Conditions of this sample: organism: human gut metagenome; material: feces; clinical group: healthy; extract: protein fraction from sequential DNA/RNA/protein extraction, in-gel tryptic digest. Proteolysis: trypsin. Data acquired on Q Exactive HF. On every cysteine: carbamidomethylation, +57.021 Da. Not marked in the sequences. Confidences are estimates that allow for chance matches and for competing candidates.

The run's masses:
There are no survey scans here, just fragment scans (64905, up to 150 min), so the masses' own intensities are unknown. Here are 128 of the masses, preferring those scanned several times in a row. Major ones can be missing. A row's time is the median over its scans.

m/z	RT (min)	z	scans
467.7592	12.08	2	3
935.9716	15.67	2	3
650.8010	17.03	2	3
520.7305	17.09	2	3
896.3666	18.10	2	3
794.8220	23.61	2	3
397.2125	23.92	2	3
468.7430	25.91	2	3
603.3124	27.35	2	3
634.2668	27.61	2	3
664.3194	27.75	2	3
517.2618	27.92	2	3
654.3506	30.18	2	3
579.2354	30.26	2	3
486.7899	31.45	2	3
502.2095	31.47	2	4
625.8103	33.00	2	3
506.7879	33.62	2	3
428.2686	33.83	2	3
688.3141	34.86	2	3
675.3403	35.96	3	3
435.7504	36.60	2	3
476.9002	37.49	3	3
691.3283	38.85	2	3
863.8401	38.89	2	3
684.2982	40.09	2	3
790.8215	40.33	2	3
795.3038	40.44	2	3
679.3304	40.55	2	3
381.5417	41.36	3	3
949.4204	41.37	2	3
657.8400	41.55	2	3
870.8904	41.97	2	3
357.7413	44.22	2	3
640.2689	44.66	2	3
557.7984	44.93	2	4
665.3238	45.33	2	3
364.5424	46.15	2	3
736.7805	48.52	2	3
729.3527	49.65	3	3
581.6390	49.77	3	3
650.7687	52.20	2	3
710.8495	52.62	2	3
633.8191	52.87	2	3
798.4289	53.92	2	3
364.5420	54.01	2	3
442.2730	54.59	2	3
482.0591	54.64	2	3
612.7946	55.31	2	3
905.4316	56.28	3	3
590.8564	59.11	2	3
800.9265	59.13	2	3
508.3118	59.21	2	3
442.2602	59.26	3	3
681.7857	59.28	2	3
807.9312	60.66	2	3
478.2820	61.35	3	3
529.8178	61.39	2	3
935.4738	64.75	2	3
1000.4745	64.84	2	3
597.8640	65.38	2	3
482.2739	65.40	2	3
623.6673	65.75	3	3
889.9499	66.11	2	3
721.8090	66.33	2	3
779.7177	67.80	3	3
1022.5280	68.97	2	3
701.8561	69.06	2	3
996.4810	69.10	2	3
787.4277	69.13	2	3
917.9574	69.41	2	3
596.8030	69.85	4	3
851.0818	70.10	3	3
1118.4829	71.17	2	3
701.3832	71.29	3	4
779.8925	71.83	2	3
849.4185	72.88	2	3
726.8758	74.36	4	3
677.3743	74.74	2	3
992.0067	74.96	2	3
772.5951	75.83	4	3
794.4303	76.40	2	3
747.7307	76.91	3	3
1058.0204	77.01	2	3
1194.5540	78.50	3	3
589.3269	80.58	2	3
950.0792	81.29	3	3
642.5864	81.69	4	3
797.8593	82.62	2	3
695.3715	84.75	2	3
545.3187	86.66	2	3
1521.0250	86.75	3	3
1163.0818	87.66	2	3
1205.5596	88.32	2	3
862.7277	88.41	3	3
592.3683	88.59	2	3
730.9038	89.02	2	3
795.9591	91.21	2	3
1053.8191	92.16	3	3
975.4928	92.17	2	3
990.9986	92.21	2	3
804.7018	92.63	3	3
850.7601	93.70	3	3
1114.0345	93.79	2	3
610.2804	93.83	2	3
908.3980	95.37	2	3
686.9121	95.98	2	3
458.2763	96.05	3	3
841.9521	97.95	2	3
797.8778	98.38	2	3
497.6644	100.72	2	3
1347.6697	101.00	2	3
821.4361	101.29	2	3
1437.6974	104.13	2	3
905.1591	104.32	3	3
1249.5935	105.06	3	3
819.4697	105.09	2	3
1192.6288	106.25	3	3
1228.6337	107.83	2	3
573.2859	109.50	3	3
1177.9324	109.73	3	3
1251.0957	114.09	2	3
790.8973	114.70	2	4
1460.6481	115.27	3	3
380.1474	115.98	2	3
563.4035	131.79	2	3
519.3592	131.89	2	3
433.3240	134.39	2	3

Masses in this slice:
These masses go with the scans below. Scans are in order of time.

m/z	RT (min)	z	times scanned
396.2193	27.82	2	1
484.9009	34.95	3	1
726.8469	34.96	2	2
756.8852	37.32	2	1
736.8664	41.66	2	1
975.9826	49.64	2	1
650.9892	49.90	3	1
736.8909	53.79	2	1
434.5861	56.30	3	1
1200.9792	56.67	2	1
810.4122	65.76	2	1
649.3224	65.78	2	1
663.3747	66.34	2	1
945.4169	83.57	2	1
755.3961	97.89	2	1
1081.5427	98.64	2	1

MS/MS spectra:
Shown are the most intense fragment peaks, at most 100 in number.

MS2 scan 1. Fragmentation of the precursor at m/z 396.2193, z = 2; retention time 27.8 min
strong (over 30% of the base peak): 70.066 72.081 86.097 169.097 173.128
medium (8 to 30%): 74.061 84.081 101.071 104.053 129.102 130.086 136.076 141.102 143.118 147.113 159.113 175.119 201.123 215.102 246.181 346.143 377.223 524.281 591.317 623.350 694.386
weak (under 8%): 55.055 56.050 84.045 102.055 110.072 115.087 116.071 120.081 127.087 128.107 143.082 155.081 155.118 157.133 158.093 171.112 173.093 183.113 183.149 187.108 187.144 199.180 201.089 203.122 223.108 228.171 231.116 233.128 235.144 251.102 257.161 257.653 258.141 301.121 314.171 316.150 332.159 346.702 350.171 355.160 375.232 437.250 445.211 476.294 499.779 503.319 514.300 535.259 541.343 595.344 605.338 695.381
Top hit: TVDVMVK
Posterior probability: 98%
Explained peaks: imm(V) 72.081 | a1+ 74.061 | imm(K-NH3) 84.081 | imm(M) 104.053 | y1-H2O+ 129.102 | y1-NH3+ 130.086 | y1+ 147.113 | a2+ 173.128 | b2-H2O+ 183.113 | b2+ 201.123 | y2-H2O+ 228.171 | y2+ 246.181 | int(VDV) 314.171 | b3+ 316.150 | int(DVM) 346.143 | y3+ 377.223 | int(VDVM) 445.211 | y4+ 476.294 | y5+ 591.317

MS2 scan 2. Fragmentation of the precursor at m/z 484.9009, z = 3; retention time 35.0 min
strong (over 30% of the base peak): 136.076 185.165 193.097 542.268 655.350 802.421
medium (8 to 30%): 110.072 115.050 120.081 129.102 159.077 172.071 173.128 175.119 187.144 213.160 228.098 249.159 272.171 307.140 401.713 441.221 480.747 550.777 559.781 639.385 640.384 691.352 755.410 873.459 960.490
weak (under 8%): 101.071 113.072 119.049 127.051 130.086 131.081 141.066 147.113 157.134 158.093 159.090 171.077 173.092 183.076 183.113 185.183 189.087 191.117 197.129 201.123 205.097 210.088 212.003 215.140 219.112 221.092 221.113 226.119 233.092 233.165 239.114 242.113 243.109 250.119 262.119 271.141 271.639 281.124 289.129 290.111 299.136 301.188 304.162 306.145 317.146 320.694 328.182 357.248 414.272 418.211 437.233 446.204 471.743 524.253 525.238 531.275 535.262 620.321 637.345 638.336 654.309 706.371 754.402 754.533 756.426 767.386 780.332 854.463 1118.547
Top hit: GGGYGTSAFITHER
Posterior probability: 99%
Explained peaks: imm(H) 110.072 | b2+ 115.050 | imm(F) 120.081 | int(GT-CO) 131.081 | imm(Y) 136.076 | int(GT-H2O) 141.066 | y1-NH3+ 158.093 | int(GT) 159.077 | int(TS-H2O) 171.077 | b3+ 172.071 | y1+ 175.119 | int(IT-CO) 187.144 | int(TS) 189.087 | int(AF-CO) 191.117 | int(GY-CO) 193.097 | int(IT-H2O) 197.129 | int(IT) 215.140 | int(AF) 219.112 | int(GY) 221.092 | y3++ 221.113 | int(TH) 239.114 | y4++ 271.639 | y2+ 304.162 | int(SAF) 306.145 | int(GTSA) 317.146 | y5++ 328.182 | y6++ 401.713 | y7++ 437.233 | y3+ 441.221 | y8-H2O++ 471.743 | y8++ 480.747 | y4-H2O+ 524.253 | y4-NH3+ 525.238 | y9++ 531.275 | y4+ 542.268 | y10-H2O++ 550.777 | y10++ 559.781 | y5-H2O+ 637.345 | y5+ 655.350 | b9-H2O+ 780.332 | y6+ 802.421 | y7+ 873.459 | y8+ 960.490 | y10+ 1118.547

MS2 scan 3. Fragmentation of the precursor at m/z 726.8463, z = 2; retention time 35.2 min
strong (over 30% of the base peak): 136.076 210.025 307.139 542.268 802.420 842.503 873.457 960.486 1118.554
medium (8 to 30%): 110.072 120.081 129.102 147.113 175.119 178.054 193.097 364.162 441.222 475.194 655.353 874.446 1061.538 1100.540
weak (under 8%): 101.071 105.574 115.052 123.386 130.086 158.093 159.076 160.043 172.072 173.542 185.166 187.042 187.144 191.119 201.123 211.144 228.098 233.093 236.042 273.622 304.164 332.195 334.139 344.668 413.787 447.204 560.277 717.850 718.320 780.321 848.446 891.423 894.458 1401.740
Same neutral mass as scan 2, in a different charge state and at about the same time. The peaks in common include that scan's y2+, y3+, y4+, y5+, y6+, y7+, y8+ and y10+.
Top hit: GGGYGTSAFITHER
Posterior probability: 99%
Explained peaks: imm(H) 110.072 | b2+ 115.052 | imm(F) 120.081 | imm(Y) 136.076 | y1-NH3+ 158.093 | int(GT) 159.076 | b3+ 172.072 | y1+ 175.119 | y2+ 304.164 | int(AFI) 332.195 | y3+ 441.222 | b6-H2O+ 475.194 | y4+ 542.268 | y5+ 655.353 | prec-H2O++ 717.850 | y6+ 802.420 | y7+ 873.457 | y8+ 960.486 | y9+ 1061.538 | y10-H2O+ 1100.540 | y10+ 1118.554

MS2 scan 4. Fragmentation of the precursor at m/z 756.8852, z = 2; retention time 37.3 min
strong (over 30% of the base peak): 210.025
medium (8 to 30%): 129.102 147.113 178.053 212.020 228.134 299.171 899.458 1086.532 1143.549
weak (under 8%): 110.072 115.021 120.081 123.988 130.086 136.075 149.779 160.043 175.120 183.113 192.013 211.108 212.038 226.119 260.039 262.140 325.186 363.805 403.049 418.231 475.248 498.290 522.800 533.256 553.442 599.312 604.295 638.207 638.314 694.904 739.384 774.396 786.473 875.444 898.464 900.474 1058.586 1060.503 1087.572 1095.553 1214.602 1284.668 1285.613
Top hit: LNAAGPNTGLAN(+0.98)GVDK
Posterior probability: 99%
Explained peaks: y1-H2O+ 129.102 | y1-NH3+ 130.086 | y1+ 147.113 | b2-NH3+ 211.108 | int(AGP) 226.119 | b2+ 228.134 | y2+ 262.140 | b3+ 299.171 | y4+ 418.231 | y5+ 533.256 | y6+ 604.295 | b7+ 638.314 | b8+ 739.384 | y8+ 774.396 | y9+ 875.444 | y11+ 1086.532 | b12+ 1095.553 | y12+ 1143.549 | y13+ 1214.602 | y14+ 1285.613

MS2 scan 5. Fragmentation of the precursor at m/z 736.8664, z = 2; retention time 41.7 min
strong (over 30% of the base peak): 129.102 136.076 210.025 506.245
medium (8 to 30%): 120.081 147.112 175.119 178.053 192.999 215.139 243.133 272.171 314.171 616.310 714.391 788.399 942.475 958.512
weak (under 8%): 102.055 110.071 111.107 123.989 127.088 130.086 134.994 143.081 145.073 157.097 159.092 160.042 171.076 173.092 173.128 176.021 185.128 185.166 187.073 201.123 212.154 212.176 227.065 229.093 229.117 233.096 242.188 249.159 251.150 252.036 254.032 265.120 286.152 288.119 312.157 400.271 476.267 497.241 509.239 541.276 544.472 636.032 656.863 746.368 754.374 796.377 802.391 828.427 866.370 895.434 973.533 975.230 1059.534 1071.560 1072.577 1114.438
Top hit: none found

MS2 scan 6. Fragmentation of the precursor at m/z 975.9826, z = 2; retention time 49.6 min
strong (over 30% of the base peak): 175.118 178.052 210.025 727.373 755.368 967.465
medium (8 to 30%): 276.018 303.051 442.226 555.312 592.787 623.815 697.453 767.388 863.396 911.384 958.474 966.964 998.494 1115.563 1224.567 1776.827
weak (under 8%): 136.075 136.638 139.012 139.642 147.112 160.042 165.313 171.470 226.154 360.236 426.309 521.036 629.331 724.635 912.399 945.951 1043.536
Top hit: KPTDIPDADRDFYLER
Posterior probability: 90%
Explained peaks: imm(Y) 136.075 | y1+ 175.118 | b2+ 226.154 | b4+ 442.226 | b5+ 555.312 | y9++ 592.787 | y5+ 727.373 | y12++ 755.368 | b7+ 767.388 | y14++ 863.396 | prec-H2O++ 966.964 | prec-NH3++ 967.465 | y7+ 998.494 | b11+ 1224.567 | b15+ 1776.827

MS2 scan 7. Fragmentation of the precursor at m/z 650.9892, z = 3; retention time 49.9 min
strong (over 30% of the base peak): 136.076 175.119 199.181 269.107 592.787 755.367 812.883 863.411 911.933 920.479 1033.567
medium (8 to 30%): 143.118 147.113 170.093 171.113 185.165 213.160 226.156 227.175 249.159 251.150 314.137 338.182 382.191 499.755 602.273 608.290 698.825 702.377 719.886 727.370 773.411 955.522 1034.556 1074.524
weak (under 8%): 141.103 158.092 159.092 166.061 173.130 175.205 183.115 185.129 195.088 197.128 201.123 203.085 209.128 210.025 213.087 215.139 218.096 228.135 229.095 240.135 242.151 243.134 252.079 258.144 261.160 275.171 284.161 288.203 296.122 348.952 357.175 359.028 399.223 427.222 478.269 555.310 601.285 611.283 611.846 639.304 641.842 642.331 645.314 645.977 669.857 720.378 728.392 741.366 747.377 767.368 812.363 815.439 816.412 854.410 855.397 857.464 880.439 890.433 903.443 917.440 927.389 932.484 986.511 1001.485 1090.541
The same neutral mass as scan 6, in a different charge state and at about the same time. Shared peaks include scan 6's b2+, b5+, y1+, y5+, y9++, y12++ and y14++.
Top hit: KPTDIPDADRDFYLER
Posterior probability: 99%
Explained peaks: imm(Y) 136.076 | y1-NH3+ 158.092 | y1+ 175.119 | y3++ 209.128 | b2+ 226.156 | int(PTD-H2O) 296.122 | int(PTD) 314.137 | y7++ 499.755 | b5+ 555.310 | y9++ 592.787 | y15+++ 608.290 | prec-NH3+++ 645.314 | y11++ 698.825 | y5+ 727.370 | y12++ 755.367 | y13++ 812.883 | y14-H2O++ 854.410 | y14++ 863.411 | y15++ 911.933

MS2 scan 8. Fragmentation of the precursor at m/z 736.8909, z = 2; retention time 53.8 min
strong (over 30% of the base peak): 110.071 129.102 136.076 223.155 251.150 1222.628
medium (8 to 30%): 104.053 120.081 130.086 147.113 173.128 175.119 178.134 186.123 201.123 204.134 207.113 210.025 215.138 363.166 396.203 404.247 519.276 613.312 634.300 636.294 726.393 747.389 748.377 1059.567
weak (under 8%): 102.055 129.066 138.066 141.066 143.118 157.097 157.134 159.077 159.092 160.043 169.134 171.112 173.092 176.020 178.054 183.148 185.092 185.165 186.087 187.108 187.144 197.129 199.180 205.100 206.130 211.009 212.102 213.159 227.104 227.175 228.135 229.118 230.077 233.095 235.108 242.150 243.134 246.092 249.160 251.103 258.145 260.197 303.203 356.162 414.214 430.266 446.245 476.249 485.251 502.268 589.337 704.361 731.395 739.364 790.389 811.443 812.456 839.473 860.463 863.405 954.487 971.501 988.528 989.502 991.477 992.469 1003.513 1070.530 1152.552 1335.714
Top hit: HIYAQIIDDTVGK
Posterior probability: 99%
Explained peaks: imm(H) 110.071 | y1-H2O+ 129.102 | y1-NH3+ 130.086 | imm(Y) 136.076 | y1+ 147.113 | int(VG) 157.097 | int(TV-CO) 173.128 | y2-H2O+ 186.123 | y2-NH3+ 187.108 | int(II-CO) 199.180 | int(TV) 201.123 | y2+ 204.134 | int(YA-CO) 207.113 | a2+ 223.155 | int(II) 227.175 | int(ID) 229.118 | int(YA) 235.108 | int(QI) 242.150 | b2+ 251.150 | int(TVG) 258.145 | y3+ 303.203 | int(YAQ) 363.166 | b3-H2O+ 396.203 | y4+ 404.247 | b3+ 414.214 | int(IYAQ) 476.249 | b4+ 485.251 | y5+ 519.276 | b5+ 613.312 | y6+ 634.300 | b6+ 726.393 | y7+ 747.389 | b7+ 839.473 | y8+ 860.463 | y9-NH3+ 971.501 | y9+ 988.528 | y10+ 1059.567 | b10-H2O+ 1152.552 | y11+ 1222.628 | y12+ 1335.714

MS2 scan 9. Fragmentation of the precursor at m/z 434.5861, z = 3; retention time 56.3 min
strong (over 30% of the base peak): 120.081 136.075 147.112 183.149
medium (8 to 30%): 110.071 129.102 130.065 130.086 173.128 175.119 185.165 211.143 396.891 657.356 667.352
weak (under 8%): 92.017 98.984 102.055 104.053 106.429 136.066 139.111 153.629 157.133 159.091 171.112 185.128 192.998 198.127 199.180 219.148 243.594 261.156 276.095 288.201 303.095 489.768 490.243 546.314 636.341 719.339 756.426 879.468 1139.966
Top hit: LPIVDKDFNLK
Posterior probability: 99%
Explained peaks: imm(F) 120.081 | y1-H2O+ 129.102 | y1-NH3+ 130.086 | y1+ 147.112 | a2+ 183.149 | b2+ 211.143 | y4++ 261.156 | y10+++ 396.891 | y8++ 489.768 | y9++ 546.314 | y5+ 636.341 | y7+ 879.468

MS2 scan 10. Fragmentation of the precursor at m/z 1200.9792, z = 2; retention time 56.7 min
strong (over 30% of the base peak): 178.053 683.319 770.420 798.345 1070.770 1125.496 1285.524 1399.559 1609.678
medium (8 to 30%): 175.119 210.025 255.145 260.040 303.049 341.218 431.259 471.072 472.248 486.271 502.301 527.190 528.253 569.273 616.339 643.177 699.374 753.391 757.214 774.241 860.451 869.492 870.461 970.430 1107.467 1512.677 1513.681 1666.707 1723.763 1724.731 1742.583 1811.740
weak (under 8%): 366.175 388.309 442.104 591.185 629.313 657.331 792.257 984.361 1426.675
Top hit: SGCNGDSGGPLNCPTEDGGWQVH
Posterior probability: 99%
Explained peaks: y2+ 255.145 | y3-NH3+ 366.175 | y4+ 569.273 | b6+ 591.185 | y6+ 683.319 | b9-H2O+ 774.241 | b9+ 792.257 | y7+ 798.345 | y10-H2O+ 1107.467 | y10+ 1125.496 | y11+ 1285.524 | y12+ 1399.559 | y13+ 1512.677 | y14+ 1609.678 | y15+ 1666.707 | y16+ 1723.763

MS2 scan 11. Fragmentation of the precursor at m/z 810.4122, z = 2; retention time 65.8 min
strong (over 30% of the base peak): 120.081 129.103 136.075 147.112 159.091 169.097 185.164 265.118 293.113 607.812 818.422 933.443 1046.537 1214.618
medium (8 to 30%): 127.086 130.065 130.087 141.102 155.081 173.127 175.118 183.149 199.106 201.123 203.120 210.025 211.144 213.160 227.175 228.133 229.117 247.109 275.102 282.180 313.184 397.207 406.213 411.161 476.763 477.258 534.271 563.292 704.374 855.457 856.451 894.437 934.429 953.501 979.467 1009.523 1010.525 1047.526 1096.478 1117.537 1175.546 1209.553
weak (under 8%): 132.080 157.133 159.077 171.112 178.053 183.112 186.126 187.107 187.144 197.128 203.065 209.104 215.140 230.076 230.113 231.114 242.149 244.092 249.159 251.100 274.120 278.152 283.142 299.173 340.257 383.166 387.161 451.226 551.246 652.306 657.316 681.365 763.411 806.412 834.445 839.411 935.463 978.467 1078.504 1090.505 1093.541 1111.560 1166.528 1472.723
Top hit: EYIPAIDNGIQGAMK
Posterior probability: 99%
Explained peaks: y1-H2O+ 129.103 | y1-NH3+ 130.087 | imm(Y) 136.075 | y1+ 147.112 | a2+ 265.118 | b2-H2O+ 275.102 | y2+ 278.152 | int(IPA) 282.180 | b2+ 293.113 | int(GIQ) 299.173 | int(PAID) 397.207 | y4+ 406.213 | y5+ 534.271 | y12++ 607.812 | y7+ 704.374 | y8+ 818.422 | y9+ 933.443 | y10+ 1046.537 | b11+ 1214.618

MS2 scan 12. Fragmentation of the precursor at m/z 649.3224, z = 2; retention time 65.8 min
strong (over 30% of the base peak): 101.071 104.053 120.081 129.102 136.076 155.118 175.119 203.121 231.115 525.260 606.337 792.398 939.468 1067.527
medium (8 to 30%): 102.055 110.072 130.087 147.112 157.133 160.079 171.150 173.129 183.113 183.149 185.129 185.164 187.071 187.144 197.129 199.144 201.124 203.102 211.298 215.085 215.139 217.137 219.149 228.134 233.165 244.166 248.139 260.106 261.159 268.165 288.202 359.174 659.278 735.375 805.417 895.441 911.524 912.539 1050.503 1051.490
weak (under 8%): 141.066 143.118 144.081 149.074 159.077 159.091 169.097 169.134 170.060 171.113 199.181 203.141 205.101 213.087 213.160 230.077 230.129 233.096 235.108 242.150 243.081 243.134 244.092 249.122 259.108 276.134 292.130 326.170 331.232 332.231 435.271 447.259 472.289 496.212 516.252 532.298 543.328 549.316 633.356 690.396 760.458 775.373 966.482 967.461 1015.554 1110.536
Top hit: VMQFGEGNFLR
Posterior probability: 99%
Explained peaks: imm(Q) 101.071 | imm(E) 102.055 | imm(M) 104.053 | imm(F) 120.081 | int(GE-CO) 159.077 | y1+ 175.119 | int(GE) 187.071 | a2+ 203.121 | b2+ 231.115 | int(FL-CO) 233.165 | int(GEG) 244.092 | int(QF-CO) 248.139 | int(MQ) 260.106 | int(FL) 261.159 | int(QF) 276.134 | y2+ 288.202 | b3+ 359.174 | y3+ 435.271 | y9-H2O++ 525.260 | y4+ 549.316 | y5+ 606.337 | y6+ 735.375 | y7-NH3+ 775.373 | y7+ 792.398 | y8+ 939.468 | y9-NH3+ 1050.503 | y9+ 1067.527

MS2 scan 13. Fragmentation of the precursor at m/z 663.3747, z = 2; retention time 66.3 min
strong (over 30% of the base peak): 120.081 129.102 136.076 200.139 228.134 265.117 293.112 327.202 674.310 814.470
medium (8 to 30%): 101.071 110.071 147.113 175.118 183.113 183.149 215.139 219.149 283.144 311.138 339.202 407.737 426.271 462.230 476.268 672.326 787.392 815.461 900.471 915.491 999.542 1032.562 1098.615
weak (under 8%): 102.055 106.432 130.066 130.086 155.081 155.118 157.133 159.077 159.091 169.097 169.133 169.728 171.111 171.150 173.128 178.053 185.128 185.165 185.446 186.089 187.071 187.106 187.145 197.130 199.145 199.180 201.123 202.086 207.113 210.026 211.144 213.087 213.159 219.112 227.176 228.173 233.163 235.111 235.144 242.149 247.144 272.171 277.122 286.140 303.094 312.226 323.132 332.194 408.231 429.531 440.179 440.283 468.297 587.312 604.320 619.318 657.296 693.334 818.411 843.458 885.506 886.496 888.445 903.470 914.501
Top hit: NIVVLLPDTGER
Posterior probability: 99%
Explained peaks: imm(E) 102.055 | y1+ 175.118 | a2+ 200.139 | b2+ 228.134 | int(IVV) 312.226 | b3+ 327.202 | b4+ 426.271 | y4+ 462.230 | y6+ 674.310 | y7+ 787.392 | y8+ 900.471 | y9+ 999.542 | y10+ 1098.615

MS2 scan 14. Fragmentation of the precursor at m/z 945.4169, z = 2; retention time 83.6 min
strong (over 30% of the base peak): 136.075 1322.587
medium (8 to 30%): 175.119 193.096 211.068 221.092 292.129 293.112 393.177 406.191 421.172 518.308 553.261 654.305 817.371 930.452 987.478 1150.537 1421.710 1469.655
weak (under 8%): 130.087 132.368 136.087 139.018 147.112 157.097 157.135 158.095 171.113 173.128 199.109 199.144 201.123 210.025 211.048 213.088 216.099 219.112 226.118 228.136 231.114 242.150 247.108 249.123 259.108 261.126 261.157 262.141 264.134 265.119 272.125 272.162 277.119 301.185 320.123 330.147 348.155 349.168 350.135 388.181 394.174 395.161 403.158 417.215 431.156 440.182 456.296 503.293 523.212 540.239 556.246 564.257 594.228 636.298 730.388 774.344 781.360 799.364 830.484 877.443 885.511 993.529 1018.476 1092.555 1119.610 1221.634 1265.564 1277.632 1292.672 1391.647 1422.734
Top hit: AGYEFGDYGLYTFGSDK
Posterior probability: 99%
Explained peaks: y1-NH3+ 130.087 | imm(Y) 136.075 | y1+ 147.112 | int(GL) 171.113 | int(GY-CO) 193.096 | int(GY) 221.092 | int(TF-H2O) 231.114 | int(YT-H2O) 247.108 | int(TF) 249.123 | int(EF-H2O) 259.108 | y2+ 262.141 | a3+ 264.134 | int(YT) 265.119 | int(EF) 277.119 | b3+ 292.129 | int(YE) 293.112 | int(FGD) 320.123 | y3+ 349.168 | int(GYE) 350.135 | y4-H2O+ 388.181 | a4+ 393.177 | b4-H2O+ 403.158 | y4+ 406.191 | b4+ 421.172 | int(YEF) 440.182 | y5+ 553.261 | y6-H2O+ 636.298 | y6+ 654.305 | y7-H2O+ 799.364 | y7+ 817.371 | y8+ 930.452 | y9+ 987.478 | y10+ 1150.537 | y11+ 1265.564 | y12+ 1322.587 | y13+ 1469.655

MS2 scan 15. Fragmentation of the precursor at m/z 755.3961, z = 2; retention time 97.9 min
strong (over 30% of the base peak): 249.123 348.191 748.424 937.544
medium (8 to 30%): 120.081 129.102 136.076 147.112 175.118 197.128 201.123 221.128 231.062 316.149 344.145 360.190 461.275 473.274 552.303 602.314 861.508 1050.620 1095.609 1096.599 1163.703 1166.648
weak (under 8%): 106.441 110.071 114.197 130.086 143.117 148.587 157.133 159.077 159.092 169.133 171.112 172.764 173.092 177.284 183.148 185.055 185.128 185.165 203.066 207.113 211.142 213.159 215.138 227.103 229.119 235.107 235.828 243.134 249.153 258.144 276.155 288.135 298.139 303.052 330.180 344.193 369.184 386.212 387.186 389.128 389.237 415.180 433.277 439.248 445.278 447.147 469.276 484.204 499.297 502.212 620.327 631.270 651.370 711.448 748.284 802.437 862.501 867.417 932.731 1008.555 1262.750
Top hit: DDIASFLPVYLEK
Posterior probability: 99%
Explained peaks: imm(F) 120.081 | y1-H2O+ 129.102 | y1-NH3+ 130.086 | imm(Y) 136.076 | y1+ 147.112 | a2+ 203.066 | b2+ 231.062 | y2-H2O+ 258.144 | y2+ 276.155 | a3+ 316.149 | b3+ 344.145 | int(PVY) 360.190 | a4+ 387.186 | y3+ 389.237 | b4+ 415.180 | int(LPVY) 473.274 | b5-H2O+ 484.204 | b5+ 502.212 | y4+ 552.303 | int(PVYLE) 602.314 | b6-H2O+ 631.270 | y5+ 651.370 | y6+ 748.424 | y7+ 861.508 | y9+ 1095.609 | y10+ 1166.648
Apparently also in the isolation window: TFVIIPELVLPNR [z=2] - y1+ 175.118 | b2+ 249.123 | b3+ 348.191 | y3+ 386.212 | b4+ 461.275 | y4+ 499.297 | y6+ 711.448 | y8+ 937.544

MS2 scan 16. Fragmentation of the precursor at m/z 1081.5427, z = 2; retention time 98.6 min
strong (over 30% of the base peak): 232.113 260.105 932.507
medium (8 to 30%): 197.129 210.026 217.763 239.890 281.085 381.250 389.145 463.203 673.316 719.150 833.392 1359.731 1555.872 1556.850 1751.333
Top hit: CVEGCPVSINIPGFIEEIK selected as M+1
Posterior probability: 90%
Explained peaks: int(PV) 197.129 | a2+ 232.113 | b2+ 260.105 | b3+ 389.145 | int(PGFIEE) 673.316 | y8+ 932.507 | y12+ 1359.731 | y14+ 1555.872

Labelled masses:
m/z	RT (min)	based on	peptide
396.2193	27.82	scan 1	TVDVMVK
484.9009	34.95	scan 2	GGGYGTSAFITHER
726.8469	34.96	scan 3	GGGYGTSAFITHER
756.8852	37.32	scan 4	LNAAGPNTGLAN(+0.98)GVDK
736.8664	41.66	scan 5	no label
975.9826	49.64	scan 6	KPTDIPDADRDFYLER
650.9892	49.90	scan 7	KPTDIPDADRDFYLER
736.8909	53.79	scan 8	HIYAQIIDDTVGK
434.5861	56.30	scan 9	LPIVDKDFNLK
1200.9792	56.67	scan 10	SGCNGDSGGPLNCPTEDGGWQVH
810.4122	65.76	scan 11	EYIPAIDNGIQGAMK
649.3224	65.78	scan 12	VMQFGEGNFLR
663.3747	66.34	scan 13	NIVVLLPDTGER
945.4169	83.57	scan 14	AGYEFGDYGLYTFGSDK
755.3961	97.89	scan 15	DDIASFLPVYLEK
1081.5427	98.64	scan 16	CVEGCPVSINIPGFIEEIK selected as M+1